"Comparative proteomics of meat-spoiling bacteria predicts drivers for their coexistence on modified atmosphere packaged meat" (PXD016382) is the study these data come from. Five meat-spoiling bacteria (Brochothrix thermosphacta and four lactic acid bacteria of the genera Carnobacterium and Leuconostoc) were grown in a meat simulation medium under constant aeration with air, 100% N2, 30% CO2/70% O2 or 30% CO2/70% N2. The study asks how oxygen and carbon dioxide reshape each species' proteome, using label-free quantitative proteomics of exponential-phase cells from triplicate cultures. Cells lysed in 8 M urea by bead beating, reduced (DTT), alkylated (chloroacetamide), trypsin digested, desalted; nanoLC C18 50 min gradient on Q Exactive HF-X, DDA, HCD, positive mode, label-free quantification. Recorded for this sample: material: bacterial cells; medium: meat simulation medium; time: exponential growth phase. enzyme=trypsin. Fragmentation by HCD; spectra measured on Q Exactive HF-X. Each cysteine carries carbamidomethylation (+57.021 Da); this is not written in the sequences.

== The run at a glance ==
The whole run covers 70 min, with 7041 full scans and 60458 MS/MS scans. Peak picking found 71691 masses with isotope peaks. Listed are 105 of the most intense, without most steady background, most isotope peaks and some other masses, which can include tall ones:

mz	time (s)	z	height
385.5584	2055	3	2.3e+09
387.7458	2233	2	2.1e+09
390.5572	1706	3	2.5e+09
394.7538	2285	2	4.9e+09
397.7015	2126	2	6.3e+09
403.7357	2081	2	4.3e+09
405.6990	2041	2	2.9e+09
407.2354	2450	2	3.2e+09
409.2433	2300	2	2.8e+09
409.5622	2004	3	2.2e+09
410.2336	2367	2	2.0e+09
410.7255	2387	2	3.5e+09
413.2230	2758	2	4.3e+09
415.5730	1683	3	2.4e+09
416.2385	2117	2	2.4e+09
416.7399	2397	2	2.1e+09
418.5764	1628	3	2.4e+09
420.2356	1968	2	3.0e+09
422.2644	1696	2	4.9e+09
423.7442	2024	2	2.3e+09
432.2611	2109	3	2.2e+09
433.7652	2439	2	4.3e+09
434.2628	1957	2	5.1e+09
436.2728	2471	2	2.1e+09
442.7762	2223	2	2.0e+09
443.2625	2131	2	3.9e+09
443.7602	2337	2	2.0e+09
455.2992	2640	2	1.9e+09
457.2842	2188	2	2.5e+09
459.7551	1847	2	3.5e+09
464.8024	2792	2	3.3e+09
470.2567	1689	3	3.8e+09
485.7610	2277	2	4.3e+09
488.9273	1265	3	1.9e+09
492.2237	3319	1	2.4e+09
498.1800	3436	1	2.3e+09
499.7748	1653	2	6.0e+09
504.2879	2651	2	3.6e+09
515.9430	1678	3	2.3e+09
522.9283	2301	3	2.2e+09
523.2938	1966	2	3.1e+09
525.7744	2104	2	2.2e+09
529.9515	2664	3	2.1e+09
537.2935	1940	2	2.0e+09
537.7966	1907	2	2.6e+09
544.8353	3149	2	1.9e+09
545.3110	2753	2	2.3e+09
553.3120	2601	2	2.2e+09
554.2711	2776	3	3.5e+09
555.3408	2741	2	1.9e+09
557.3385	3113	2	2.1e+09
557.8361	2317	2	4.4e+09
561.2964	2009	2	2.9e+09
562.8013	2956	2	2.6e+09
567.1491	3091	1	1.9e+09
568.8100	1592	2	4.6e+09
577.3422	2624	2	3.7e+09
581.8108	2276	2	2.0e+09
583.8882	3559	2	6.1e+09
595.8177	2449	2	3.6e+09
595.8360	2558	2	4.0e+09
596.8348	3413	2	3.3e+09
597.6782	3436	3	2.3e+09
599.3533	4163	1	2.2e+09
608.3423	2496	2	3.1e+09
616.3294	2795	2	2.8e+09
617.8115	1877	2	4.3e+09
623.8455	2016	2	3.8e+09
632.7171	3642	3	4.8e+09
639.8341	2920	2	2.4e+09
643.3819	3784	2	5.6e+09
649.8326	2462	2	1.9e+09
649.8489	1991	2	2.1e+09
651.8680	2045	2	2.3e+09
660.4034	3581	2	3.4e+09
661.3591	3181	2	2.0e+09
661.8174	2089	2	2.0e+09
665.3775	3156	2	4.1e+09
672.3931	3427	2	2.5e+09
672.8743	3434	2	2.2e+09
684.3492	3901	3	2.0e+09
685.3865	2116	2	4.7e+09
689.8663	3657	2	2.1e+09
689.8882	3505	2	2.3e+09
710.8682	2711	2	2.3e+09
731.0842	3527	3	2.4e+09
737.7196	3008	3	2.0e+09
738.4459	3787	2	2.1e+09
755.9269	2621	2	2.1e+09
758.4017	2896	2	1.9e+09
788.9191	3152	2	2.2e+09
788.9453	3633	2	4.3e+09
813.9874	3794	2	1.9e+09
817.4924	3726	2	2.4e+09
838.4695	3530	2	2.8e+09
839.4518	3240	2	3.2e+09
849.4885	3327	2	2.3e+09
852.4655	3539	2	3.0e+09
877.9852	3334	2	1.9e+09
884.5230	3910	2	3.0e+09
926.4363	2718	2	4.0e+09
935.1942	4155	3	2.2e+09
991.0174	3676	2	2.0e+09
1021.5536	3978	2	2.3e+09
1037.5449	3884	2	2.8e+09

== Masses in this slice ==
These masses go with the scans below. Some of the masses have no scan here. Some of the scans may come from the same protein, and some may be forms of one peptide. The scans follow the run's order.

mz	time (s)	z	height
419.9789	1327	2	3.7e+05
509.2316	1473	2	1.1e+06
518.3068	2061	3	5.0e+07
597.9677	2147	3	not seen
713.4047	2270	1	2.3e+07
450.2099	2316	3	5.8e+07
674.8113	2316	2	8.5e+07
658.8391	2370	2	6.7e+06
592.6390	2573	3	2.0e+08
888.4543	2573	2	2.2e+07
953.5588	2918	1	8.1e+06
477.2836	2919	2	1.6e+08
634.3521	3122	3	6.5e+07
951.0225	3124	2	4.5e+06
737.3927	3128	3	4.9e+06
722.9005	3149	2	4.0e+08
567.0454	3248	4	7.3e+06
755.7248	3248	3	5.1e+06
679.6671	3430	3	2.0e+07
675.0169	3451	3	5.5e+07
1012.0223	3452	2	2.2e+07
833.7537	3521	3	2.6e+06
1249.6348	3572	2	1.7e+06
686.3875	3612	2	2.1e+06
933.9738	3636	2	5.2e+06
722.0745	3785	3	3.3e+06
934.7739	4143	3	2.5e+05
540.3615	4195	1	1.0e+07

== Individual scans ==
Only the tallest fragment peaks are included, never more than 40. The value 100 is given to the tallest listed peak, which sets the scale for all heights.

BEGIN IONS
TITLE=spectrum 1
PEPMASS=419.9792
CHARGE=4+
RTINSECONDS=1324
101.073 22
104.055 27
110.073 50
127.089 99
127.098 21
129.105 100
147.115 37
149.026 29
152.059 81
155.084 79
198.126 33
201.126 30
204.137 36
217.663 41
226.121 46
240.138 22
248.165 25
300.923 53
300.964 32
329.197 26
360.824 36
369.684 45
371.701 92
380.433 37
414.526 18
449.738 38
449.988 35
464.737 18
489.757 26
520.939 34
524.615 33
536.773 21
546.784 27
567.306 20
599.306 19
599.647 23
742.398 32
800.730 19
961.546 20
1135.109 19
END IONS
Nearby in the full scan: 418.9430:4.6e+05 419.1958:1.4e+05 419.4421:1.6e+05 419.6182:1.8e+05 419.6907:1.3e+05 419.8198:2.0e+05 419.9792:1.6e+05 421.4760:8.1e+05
Sequence: unidentified

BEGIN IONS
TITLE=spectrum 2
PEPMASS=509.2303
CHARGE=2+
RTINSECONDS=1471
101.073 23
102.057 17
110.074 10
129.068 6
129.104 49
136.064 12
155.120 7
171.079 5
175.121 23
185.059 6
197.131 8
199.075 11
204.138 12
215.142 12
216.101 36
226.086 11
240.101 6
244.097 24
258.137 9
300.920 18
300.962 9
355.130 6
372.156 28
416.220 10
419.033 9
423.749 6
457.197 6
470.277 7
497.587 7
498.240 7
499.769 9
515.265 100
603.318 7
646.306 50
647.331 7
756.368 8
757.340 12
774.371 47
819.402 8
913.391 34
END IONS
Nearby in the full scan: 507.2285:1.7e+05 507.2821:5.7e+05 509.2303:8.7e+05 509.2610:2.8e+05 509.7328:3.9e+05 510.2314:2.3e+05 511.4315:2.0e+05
Sequence: NEQMPNER, more likely than not
Protein: Transcription termination/antitermination protein NusA (nusA, A0A1D2LU93), if the peptide is right
Assignments: 101.073 -> immonium Q, 102.057 -> immonium E, 175.121 -> y1, 216.101 -> a2, 226.086 -> b2-H2O, 244.097 -> b2, 258.137 -> y4++, 355.130 -> b3-NH3, 372.156 -> b3, 498.240 -> y4-NH3, 515.265 -> y4, 646.306 -> y5, 756.368 -> y6-H2O, 757.340 -> y6-NH3, 774.371 -> y6

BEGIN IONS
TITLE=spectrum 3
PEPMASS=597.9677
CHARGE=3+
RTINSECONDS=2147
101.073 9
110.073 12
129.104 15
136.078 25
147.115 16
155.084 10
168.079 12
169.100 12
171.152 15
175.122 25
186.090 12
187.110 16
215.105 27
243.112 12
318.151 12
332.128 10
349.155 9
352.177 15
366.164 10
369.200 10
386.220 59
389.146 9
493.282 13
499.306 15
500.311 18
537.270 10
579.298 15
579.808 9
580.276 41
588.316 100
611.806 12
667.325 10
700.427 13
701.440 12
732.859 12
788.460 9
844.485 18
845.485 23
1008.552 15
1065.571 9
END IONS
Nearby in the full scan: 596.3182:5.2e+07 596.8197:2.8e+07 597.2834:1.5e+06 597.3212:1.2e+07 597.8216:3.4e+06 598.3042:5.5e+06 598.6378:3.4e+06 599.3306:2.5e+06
Sequence: VDINQTTGSM[+15.9949]HVFAQK, highly likely
Protein: Transcription termination/antitermination protein NusA (nusA, A0A1D2LU93)
Assignments: 101.073 -> immonium Q, 110.073 -> immonium H, 129.104 -> y1-H2O, 147.115 -> y1, 187.110 -> a2, 215.105 -> b2, 493.282 -> y4, 579.808 -> y11-CH4SO++, 611.806 -> y11++, 667.325 -> y12-NH3++, 732.859 -> y13++

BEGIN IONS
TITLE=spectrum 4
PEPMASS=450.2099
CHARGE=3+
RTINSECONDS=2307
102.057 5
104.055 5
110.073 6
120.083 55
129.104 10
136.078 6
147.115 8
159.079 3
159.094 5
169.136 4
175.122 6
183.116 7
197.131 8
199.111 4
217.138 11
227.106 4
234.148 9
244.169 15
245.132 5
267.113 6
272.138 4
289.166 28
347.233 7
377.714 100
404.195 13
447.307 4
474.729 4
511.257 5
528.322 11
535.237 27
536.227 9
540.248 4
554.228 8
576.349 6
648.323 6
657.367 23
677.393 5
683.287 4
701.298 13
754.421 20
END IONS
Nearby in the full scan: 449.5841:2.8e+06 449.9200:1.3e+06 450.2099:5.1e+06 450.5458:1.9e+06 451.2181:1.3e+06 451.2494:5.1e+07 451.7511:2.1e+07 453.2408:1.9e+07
Sequence: EHGTEFLMDNR, almost certain
Protein: Asparagine--tRNA ligase (asnC, A0A1D2K913)
Assignments: 102.057 -> a1, 104.055 -> immonium M, 110.073 -> immonium H, 120.083 -> immonium F, 175.122 -> y1, 267.113 -> b2, 272.138 -> y2-NH3, 289.166 -> y2, 404.195 -> y3, 535.237 -> y4, 554.228 -> b5, 648.323 -> y5, 683.287 -> b6-H2O, 701.298 -> b6

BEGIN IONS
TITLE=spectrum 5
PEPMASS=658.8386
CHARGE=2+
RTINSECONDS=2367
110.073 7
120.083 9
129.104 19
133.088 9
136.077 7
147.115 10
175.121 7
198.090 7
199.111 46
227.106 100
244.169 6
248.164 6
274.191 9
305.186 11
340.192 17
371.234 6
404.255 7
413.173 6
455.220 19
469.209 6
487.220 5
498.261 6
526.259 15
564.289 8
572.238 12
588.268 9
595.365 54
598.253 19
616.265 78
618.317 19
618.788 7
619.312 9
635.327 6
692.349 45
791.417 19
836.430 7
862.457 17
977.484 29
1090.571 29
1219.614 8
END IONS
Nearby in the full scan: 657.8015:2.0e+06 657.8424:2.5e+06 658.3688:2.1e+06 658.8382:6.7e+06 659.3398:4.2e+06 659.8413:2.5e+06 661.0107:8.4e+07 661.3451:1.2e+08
Sequence: PEIDAVGACVGTK, almost certain
Protein: Transcription termination/antitermination protein NusA (nusA, A0A1D2LU93)
Assignments: 129.104 -> y1-H2O, 147.115 -> y1, 199.111 -> a2, 227.106 -> b2, 248.164 -> y2, 305.186 -> y3, 340.192 -> b3, 404.255 -> y4, 455.220 -> b4, 498.261 -> a5, 526.259 -> b5, 564.289 -> y5, 635.327 -> y6, 692.349 -> y7, 791.417 -> y8, 862.457 -> y9, 977.484 -> y10, 1090.571 -> y11, 1219.614 -> y12

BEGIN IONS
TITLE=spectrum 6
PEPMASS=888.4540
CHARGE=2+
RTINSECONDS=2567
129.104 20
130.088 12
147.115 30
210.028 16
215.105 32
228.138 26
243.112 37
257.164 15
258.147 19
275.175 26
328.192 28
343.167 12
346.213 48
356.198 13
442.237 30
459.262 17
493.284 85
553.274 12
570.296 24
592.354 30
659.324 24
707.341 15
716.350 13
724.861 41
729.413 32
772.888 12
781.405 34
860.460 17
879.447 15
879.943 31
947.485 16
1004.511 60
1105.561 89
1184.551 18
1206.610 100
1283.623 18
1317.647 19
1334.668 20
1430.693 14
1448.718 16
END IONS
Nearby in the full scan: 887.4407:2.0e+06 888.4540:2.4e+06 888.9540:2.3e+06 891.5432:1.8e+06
Compared with scan 3, the neutral mass is about 15.99 Da lighter. The peaks in common include that scan's b2, y1 and y4. Moved by the same mass, divided by the ion's charge: scan 3's y13++ to 724.861.
Sequence: VDINQTTGSMHVFAQK, almost certain
Protein: Transcription termination/antitermination protein NusA (nusA, A0A1D2LU93)
Assignments: 129.104 -> y1-H2O, 130.088 -> y1-NH3, 147.115 -> y1, 215.105 -> b2, 228.138 -> internal IN, 243.112 -> internal NQ, 257.164 -> y2-H2O, 258.147 -> y2-NH3, 275.175 -> y2, 328.192 -> b3, 343.167 -> internal DIN, 346.213 -> y3, 356.198 -> internal INQ, 442.237 -> b4, 493.284 -> y4, 570.296 -> b5, 592.354 -> y5, 659.324 -> y12-NH3++, 707.341 -> b13-NH3++, 716.350 -> y13-NH3++, 724.861 -> y13++, 729.413 -> y6, 772.888 -> y14-NH3++, 781.405 -> y14++, 860.460 -> y7, 879.447 -> parent-H2O++, 879.943 -> parent-NH3++, 947.485 -> y8, 1004.511 -> y9, 1105.561 -> y10, 1184.551 -> b11, 1206.610 -> y11, 1283.623 -> b12, 1317.647 -> y12-NH3, 1334.668 -> y12, 1430.693 -> b13, 1448.718 -> y13

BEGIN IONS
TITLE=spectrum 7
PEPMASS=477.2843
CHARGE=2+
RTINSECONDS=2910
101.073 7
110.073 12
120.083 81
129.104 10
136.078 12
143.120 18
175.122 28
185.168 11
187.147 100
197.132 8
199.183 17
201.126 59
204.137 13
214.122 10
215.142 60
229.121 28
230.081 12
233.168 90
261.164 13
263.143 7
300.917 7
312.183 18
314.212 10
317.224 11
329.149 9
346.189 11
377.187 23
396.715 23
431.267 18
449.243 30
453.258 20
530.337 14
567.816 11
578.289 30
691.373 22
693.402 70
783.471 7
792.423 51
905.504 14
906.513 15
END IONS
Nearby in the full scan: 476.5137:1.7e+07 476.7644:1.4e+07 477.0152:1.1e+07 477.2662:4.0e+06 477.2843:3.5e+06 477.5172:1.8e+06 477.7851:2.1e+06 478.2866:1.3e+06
Sequence: FIYVNLGK, almost certain
Protein: Transcription termination/antitermination protein NusA (nusA, A0A1D2LU93)
Assignments: 120.083 -> immonium F, 129.104 -> y1-H2O, 136.078 -> immonium Y, 204.137 -> y2, 233.168 -> a2, 261.164 -> b2, 317.224 -> y3, 377.187 -> internal YVN, 431.267 -> y4, 530.337 -> y5, 693.402 -> y6

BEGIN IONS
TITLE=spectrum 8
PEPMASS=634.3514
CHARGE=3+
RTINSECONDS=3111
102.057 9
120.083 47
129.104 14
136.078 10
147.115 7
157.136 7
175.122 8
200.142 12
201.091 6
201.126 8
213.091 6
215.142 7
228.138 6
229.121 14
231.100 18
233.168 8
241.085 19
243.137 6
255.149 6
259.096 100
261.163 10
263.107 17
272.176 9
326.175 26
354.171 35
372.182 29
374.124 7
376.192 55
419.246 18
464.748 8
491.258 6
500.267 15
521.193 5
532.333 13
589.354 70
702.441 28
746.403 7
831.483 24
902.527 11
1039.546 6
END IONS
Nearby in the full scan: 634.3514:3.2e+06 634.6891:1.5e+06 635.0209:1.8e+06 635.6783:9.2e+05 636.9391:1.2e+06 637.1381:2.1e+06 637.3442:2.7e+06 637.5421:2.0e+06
Sequence: IDIKNETNAAELGIFPR, almost certain
Protein: Transcription termination/antitermination protein NusA (nusA, A0A1D2LU93)
Assignments: 102.057 -> immonium E, 120.083 -> immonium F, 175.122 -> y1, 201.126 -> a2, 229.121 -> b2, 255.149 -> y2-NH3, 272.176 -> y2, 419.246 -> y3, 464.748 -> b8++, 491.258 -> b9-H2O++, 500.267 -> b9++, 532.333 -> y4, 589.354 -> y5, 702.441 -> y6, 831.483 -> y7, 902.527 -> y8

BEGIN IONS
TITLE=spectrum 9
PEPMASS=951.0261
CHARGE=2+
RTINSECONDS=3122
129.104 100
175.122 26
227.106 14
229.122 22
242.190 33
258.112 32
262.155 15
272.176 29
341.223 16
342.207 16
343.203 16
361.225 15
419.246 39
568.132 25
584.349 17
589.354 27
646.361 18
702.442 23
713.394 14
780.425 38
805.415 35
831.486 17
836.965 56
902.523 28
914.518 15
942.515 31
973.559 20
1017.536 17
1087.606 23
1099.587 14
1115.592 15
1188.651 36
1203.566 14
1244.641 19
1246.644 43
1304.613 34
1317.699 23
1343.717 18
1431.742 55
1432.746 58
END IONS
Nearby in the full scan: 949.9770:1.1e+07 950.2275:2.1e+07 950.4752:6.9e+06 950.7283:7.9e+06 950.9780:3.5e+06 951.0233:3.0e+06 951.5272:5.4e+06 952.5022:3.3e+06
Same neutral mass as scan 8, at another charge and at about the same time. The peaks in common include scan 8's b2, y1, y2, y3, y5, y6, y7 and y8.
Sequence: IDIKNETNAAELGIFPR, almost certain
Protein: Transcription termination/antitermination protein NusA (nusA, A0A1D2LU93)
Assignments: 175.122 -> y1, 229.122 -> b2, 242.190 -> internal IK, 272.176 -> y2, 342.207 -> b3, 419.246 -> y3, 584.349 -> b5, 589.354 -> y5, 702.442 -> y6, 713.394 -> b6, 780.425 -> y14++, 831.486 -> y7, 836.965 -> y15++, 902.523 -> y8, 942.515 -> parent-NH3++, 973.559 -> y9, 1087.606 -> y10, 1188.651 -> y11, 1317.699 -> y12, 1431.742 -> y13
Looks chimeric with: LVQESVTQEEIADVVSR (2+), giving 262.155 -> y2, 341.223 -> b3, 361.225 -> y3, 646.361 -> y6, 1017.536 -> y9, 1246.644 -> y11, 1432.746 -> y13

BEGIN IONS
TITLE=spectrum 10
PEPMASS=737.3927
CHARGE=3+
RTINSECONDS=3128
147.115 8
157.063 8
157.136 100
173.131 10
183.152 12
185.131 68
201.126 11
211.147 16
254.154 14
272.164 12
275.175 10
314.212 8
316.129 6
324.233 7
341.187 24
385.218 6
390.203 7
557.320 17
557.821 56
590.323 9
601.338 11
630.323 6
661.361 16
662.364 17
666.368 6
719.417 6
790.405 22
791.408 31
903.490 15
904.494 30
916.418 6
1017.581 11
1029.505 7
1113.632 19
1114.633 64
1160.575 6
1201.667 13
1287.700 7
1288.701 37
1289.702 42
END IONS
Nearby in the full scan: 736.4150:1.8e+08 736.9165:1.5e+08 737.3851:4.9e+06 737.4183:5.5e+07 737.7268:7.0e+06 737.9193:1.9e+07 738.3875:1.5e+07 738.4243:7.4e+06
Sequence: VDPPILTGSAPEGTTELFHTK, about even
Protein: Asparagine--tRNA ligase (asnC, A0A1D2K913), if the peptide is right
Assignments: 147.115 -> y1, 385.218 -> y3, 630.323 -> y11++

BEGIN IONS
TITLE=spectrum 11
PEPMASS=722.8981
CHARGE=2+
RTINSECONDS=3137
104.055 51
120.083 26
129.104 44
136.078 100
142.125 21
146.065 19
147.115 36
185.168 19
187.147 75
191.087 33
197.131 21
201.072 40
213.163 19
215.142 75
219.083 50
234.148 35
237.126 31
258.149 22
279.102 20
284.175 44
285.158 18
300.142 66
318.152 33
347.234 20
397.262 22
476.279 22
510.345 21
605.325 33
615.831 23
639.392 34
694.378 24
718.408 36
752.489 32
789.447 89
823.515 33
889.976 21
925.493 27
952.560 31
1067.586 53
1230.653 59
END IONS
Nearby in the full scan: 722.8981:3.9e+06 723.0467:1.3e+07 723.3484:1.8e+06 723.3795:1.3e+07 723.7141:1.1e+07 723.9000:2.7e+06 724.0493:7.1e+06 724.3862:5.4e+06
Sequence: ITYDEAIELLHK, almost certain
Protein: Asparagine--tRNA ligase (asnC, A0A1D2K913)
Assignments: 129.104 -> y1-H2O, 136.078 -> immonium Y, 147.115 -> y1, 187.147 -> a2, 197.131 -> b2-H2O, 215.142 -> b2, 279.102 -> internal YD, 284.175 -> y2, 397.262 -> y3, 510.345 -> y4, 615.831 -> y10++, 639.392 -> y5, 823.515 -> y7, 952.560 -> y8, 1067.586 -> y9, 1230.653 -> y10
Looks chimeric with: MSVAYLDKENNIAIEELSK (3+), giving 219.083 -> b2, 234.148 -> y2, 318.152 -> b3, 347.234 -> y3, 476.279 -> y4, 605.325 -> y5, 718.408 -> y6, 789.447 -> y7

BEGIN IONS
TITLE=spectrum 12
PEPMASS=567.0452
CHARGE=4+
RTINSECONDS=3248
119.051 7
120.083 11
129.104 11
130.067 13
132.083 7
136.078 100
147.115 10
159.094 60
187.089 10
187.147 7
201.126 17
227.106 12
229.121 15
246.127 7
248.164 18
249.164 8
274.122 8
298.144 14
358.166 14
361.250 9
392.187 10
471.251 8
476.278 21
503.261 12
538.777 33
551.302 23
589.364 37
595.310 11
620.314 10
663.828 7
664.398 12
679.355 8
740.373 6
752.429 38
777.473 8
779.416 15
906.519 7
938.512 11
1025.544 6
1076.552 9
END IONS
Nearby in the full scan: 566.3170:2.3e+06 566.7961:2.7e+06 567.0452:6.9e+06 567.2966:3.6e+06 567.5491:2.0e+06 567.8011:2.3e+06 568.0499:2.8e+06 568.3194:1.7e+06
Sequence: VKEHGLDPEAYSWYLDITK as its M+1 isotope, almost certain
Protein: Asparagine--tRNA ligase (asnC, A0A1D2K913)
Assignments: 129.104 -> y1-H2O, 136.078 -> immonium Y, 147.115 -> y1, 159.094 -> immonium W, 201.126 -> internal LD-CO, 227.106 -> internal PE, 229.121 -> internal LD, 246.127 -> internal SW-CO, 248.164 -> y2, 274.122 -> internal SW, 298.144 -> internal PEA, 361.250 -> y3, 392.187 -> internal YLD, 476.278 -> y4, 503.261 -> b9++, 538.777 -> b10++, 551.302 -> b5, 589.364 -> y5, 620.314 -> b11++, 663.828 -> b12++, 752.429 -> y6, 779.416 -> b7, 938.512 -> y7, 1025.544 -> y8, 1076.552 -> b10

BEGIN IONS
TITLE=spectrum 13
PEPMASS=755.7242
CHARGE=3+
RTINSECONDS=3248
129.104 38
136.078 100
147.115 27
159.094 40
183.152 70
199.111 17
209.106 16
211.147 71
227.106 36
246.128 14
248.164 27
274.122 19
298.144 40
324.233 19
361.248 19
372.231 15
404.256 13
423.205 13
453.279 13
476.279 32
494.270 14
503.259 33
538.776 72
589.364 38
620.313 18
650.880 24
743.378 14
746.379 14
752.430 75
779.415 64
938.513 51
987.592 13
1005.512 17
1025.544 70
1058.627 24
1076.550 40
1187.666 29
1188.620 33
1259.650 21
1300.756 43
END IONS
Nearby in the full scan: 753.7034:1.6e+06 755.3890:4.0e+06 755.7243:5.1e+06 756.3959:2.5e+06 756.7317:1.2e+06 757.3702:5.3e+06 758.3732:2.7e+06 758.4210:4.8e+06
Sequence: VKEHGLDPEAYSWYLDITK as its M+1 isotope, almost certain
Protein: Asparagine--tRNA ligase (asnC, A0A1D2K913)
Assignments: 129.104 -> y1-H2O, 136.078 -> immonium Y, 147.115 -> y1, 159.094 -> immonium W, 199.111 -> internal PE-CO, 211.147 -> b2-NH3, 227.106 -> internal PE, 246.128 -> internal SW-CO, 248.164 -> y2, 274.122 -> internal SW, 298.144 -> internal PEA, 361.248 -> y3, 423.205 -> internal HGLD, 476.279 -> y4, 503.259 -> b9++, 538.776 -> b10++, 589.364 -> y5, 620.313 -> b11++, 743.378 -> y12++, 752.430 -> y6, 779.415 -> b7, 938.513 -> y7, 1005.512 -> b9, 1025.544 -> y8, 1076.550 -> b10, 1188.620 -> y9, 1259.650 -> y10

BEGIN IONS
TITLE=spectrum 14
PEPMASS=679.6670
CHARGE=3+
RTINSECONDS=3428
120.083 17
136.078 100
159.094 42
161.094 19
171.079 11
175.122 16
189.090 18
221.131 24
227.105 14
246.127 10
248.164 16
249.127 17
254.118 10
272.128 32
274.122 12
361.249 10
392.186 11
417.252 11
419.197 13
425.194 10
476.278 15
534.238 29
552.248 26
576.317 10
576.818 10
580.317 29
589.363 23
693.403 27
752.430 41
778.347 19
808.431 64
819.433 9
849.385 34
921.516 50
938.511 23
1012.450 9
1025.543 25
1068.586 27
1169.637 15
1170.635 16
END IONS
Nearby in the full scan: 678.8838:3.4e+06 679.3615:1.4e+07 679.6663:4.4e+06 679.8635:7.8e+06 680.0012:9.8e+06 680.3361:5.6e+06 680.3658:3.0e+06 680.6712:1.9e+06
Sequence: EHGLDPEAYSWYLDITK, almost certain
Protein: Asparagine--tRNA ligase (asnC, A0A1D2K913)
Assignments: 136.078 -> immonium Y, 159.094 -> immonium W, 227.105 -> internal PE, 246.127 -> internal SW-CO, 248.164 -> y2, 274.122 -> internal SW, 361.249 -> y3, 392.186 -> internal YLD, 425.194 -> b8++, 476.278 -> y4, 534.238 -> b5-H2O, 552.248 -> b5, 589.363 -> y5, 752.430 -> y6, 778.347 -> b7, 849.385 -> b8, 938.511 -> y7, 1012.450 -> b9, 1025.543 -> y8
Looks chimeric with: TSTFLDIYIER (2+), giving 175.122 -> y1, 189.090 -> b2, 417.252 -> y3, 580.317 -> y4, 693.403 -> y5, 808.431 -> y6, 921.516 -> y7, 1068.586 -> y8, 1169.637 -> y9

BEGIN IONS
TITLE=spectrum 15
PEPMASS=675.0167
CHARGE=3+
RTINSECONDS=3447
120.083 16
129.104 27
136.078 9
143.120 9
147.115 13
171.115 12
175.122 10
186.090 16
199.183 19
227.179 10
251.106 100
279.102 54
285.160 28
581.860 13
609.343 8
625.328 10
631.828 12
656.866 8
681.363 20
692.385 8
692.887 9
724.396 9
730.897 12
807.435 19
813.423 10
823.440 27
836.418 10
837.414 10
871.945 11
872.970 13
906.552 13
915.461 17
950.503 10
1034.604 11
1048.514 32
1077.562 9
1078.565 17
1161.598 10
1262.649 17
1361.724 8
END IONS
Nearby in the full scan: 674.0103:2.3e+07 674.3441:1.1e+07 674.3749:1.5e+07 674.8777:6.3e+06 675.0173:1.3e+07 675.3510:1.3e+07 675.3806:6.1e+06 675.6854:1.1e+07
Sequence: DYVGQVVTIGCWLDNKR, almost certain
Protein: Asparagine--tRNA ligase (asnC, A0A1D2K913)
Assignments: 136.078 -> immonium Y, 143.120 -> internal IG-CO, 171.115 -> internal IG, 175.122 -> y1, 186.090 -> internal GQ, 251.106 -> a2, 279.102 -> b2, 285.160 -> internal VGQ, 631.828 -> y10++, 681.363 -> y11++, 730.897 -> y12++, 823.440 -> y14++, 872.970 -> y15++, 1048.514 -> y8, 1161.598 -> y9, 1262.649 -> y10, 1361.724 -> y11

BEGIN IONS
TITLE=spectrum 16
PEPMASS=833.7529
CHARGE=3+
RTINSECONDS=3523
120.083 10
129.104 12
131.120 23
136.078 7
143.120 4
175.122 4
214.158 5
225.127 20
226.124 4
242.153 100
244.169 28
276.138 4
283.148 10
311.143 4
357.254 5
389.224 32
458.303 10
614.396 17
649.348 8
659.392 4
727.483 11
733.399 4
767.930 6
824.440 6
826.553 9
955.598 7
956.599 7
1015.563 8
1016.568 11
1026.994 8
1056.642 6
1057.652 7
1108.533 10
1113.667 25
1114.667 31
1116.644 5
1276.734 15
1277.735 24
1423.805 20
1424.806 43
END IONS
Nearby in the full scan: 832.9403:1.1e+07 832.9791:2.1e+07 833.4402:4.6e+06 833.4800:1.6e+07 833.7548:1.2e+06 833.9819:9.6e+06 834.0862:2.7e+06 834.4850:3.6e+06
Sequence: GIIYN[+0.9840]EFIDREDDIMTGIVER, less likely
Protein: Transcription termination/antitermination protein NusA (nusA, A0A1D2LU93), if the peptide is right
Assignments: 120.083 -> immonium F, 136.078 -> immonium Y, 143.120 -> a2, 175.122 -> y1, 1026.994 -> y17++, 1108.533 -> y18++

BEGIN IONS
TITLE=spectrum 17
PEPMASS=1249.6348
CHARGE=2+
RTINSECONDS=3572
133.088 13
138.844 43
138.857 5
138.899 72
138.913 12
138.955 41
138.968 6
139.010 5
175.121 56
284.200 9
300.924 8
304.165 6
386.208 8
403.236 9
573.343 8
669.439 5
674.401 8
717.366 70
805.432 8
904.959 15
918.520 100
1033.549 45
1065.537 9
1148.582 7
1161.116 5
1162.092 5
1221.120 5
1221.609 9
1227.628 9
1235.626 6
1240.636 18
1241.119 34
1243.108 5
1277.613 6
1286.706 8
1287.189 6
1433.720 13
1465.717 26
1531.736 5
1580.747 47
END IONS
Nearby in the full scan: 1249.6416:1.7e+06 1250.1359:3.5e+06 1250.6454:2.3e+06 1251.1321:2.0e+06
Sequence: GIIYNEFIDREDDIMTGIVER, almost certain
Protein: Transcription termination/antitermination protein NusA (nusA, A0A1D2LU93)
Assignments: 175.121 -> y1, 284.200 -> b3, 304.165 -> y2, 386.208 -> y3-NH3, 403.236 -> y3, 573.343 -> y5, 717.366 -> y12++, 805.432 -> y7, 904.959 -> y15++, 918.520 -> y8, 1033.549 -> y9, 1065.537 -> b9, 1148.582 -> y10, 1221.120 -> y20++, 1240.636 -> parent-H2O++, 1241.119 -> parent-NH3++, 1277.613 -> y11, 1433.720 -> y12, 1465.717 -> b12, 1531.736 -> y13-NH3, 1580.747 -> b13

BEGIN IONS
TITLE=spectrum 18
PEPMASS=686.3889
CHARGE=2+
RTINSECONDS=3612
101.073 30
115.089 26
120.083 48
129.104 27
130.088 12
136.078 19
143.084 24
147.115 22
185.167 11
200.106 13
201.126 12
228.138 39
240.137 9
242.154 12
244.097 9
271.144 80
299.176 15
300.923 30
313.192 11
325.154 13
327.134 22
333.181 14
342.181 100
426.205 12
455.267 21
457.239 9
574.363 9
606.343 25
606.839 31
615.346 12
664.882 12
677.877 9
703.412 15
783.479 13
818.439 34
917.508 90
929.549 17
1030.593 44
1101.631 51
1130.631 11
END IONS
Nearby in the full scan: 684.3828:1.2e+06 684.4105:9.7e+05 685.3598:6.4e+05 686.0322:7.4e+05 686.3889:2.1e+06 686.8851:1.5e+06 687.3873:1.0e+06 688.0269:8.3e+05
Sequence: [+43.0058]-VQAIVDELKGEK, highly likely
Protein: Transcription termination/antitermination protein NusA (nusA, A0A1D2LU93)
Assignments: 101.073 -> immonium Q, 115.089 -> a1, 129.104 -> y1-H2O, 130.088 -> y1-NH3, 143.084 -> b1, 147.115 -> y1, 200.106 -> internal QA, 271.144 -> b2, 313.192 -> internal QAI, 325.154 -> b3-NH3, 333.181 -> y3, 342.181 -> b3, 455.267 -> b4, 457.239 -> internal IVDE, 574.363 -> y5, 606.343 -> y11-H2O++, 606.839 -> y11-NH3++, 615.346 -> y11++, 677.877 -> parent-NH3++, 703.412 -> y6, 818.439 -> y7, 917.508 -> y8, 1030.593 -> y9, 1101.631 -> y10

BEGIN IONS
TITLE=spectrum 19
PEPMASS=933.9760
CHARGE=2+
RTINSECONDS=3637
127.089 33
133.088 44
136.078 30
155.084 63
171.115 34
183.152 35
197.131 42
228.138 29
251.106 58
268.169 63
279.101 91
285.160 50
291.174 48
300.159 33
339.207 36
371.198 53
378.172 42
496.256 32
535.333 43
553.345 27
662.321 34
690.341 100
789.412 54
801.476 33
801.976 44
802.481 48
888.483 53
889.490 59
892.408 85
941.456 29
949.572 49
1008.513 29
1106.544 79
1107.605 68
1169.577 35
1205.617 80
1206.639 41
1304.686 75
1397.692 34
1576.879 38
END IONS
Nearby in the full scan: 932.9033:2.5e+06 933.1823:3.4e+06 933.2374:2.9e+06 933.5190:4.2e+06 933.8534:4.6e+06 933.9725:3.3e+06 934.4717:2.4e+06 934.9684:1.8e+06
Against scan 15, the neutral mass is about 156.09 Da lighter. The peaks in common include that scan's b2. Moved by the same mass: that scan's y8 to 892.408 (y7 here), y10 to 1106.544 (y9 here), y11 to 1205.617 (y10 here).
Sequence: DYVGQVVTIGCWLDNK, highly likely
Protein: Asparagine--tRNA ligase (asnC, A0A1D2K913)
Assignments: 136.078 -> immonium Y, 251.106 -> a2, 279.101 -> b2, 285.160 -> internal VGQ, 378.172 -> b3, 662.321 -> b6, 892.408 -> y7, 1106.544 -> y9, 1205.617 -> y10, 1304.686 -> y11

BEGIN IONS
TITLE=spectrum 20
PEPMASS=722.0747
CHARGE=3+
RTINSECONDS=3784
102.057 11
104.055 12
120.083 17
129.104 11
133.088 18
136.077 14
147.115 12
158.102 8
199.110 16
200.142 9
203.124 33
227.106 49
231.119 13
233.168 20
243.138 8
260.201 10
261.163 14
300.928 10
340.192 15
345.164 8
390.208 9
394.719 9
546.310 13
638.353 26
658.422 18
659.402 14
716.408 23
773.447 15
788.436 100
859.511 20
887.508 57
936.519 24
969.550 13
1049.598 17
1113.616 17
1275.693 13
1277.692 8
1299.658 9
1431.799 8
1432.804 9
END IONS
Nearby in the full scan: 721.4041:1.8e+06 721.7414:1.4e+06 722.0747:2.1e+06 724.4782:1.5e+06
Sequence: RLFEIEVPEIYDGLVEIK as its M+2 isotope, almost certain
Protein: Transcription termination/antitermination protein NusA (nusA, A0A1D2LU93)
Assignments: 102.057 -> immonium E, 120.083 -> immonium F, 129.104 -> y1-H2O, 136.077 -> immonium Y, 147.115 -> y1, 199.110 -> internal PE-CO, 227.106 -> internal PE, 233.168 -> internal LF-CO, 243.138 -> internal EI, 260.201 -> y2, 261.163 -> internal LF, 340.192 -> internal PEI, 390.208 -> internal LFE, 394.719 -> b6++, 546.310 -> b4, 638.353 -> y11++, 658.422 -> y6, 659.402 -> b5, 773.447 -> y7, 788.436 -> b6, 859.511 -> a7, 887.508 -> b7, 936.519 -> y8, 1049.598 -> y9, 1113.616 -> b9, 1275.693 -> y11

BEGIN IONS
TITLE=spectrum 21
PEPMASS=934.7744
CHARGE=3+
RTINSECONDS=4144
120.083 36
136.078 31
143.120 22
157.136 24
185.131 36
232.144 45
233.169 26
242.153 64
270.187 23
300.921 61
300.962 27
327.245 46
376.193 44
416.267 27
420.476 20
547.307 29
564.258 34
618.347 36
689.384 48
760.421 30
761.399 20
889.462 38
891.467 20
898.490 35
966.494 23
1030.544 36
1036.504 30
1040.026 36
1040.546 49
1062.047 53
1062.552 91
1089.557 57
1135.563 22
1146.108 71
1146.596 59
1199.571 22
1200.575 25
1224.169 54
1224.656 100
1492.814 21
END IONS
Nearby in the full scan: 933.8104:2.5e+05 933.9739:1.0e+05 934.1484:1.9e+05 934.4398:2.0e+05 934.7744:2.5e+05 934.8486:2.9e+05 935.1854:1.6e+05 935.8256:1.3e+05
Sequence: YFDEDAFLSQSGQLYM[+15.9949]EAAAMALGR as its M+2 isotope, highly likely
Protein: Asparagine--tRNA ligase (asnC, A0A1D2K913)
Assignments: 120.083 -> immonium F, 136.078 -> immonium Y, 232.144 -> y2, 242.153 -> internal ALG, 416.267 -> y4, 547.307 -> y5, 618.347 -> y6, 689.384 -> y7, 760.421 -> y8, 889.462 -> y9, 1036.504 -> y10, 1135.563 -> y11-CH4SO, 1199.571 -> y11, 1200.575 -> y11 iso1

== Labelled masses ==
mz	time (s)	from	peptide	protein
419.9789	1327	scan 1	unknown	-
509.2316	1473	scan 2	NEQMPNER (uncertain)	nusA, if the peptide is right
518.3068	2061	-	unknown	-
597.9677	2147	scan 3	VDINQTTGSM[+15.9949]HVFAQK	nusA
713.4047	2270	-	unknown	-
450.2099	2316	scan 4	EHGTEFLMDNR	asnC
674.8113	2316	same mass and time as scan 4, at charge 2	EHGTEFLMDNR	asnC
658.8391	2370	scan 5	PEIDAVGACVGTK	nusA
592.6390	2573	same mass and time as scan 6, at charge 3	VDINQTTGSMHVFAQK	nusA
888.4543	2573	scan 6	VDINQTTGSMHVFAQK	nusA
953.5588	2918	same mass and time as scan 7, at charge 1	FIYVNLGK	nusA
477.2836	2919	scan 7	FIYVNLGK	nusA
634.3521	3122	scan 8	IDIKNETNAAELGIFPR	nusA
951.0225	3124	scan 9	IDIKNETNAAELGIFPR	nusA
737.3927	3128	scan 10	VDPPILTGSAPEGTTELFHTK (uncertain)	asnC, if the peptide is right
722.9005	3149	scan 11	ITYDEAIELLHK	asnC
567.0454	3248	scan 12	VKEHGLDPEAYSWYLDITK as its M+1 isotope	asnC
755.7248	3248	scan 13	VKEHGLDPEAYSWYLDITK as its M+1 isotope	asnC
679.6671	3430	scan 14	EHGLDPEAYSWYLDITK	asnC
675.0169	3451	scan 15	DYVGQVVTIGCWLDNKR	asnC
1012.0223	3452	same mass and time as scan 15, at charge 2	DYVGQVVTIGCWLDNKR	asnC
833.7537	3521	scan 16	GIIYN[+0.9840]EFIDREDDIMTGIVER (only a guess)	nusA, if the peptide is right
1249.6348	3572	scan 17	GIIYNEFIDREDDIMTGIVER	nusA
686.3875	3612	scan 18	[+43.0058]-VQAIVDELKGEK	nusA
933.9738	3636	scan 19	DYVGQVVTIGCWLDNK	asnC
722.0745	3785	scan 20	RLFEIEVPEIYDGLVEIK as its M+2 isotope	nusA
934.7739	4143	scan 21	YFDEDAFLSQSGQLYM[+15.9949]EAAAMALGR as its M+2 isotope	asnC
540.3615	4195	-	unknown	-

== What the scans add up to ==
- Scans 3, 5, 6, 7, 8, 9, 17, 18 and 20: 7 peptides of Transcription termination/antitermination protein NusA (nusA, A0A1D2LU93). These scans cover residues 47-62, 124-144, 149-156, 206-223, 242-254, 258-269 and 335-351 of its 397 residues. Scans 2 and 16 may belong here too.
- Scans 4, 11, 12, 13, 14, 15, 19 and 21: 7 peptides of Asparagine--tRNA ligase (asnC, A0A1D2K913). These scans cover residues 10-26, 107-117, 173-197, 277-288 and 371-389 of its 430 residues. Scan 10 may belong here too.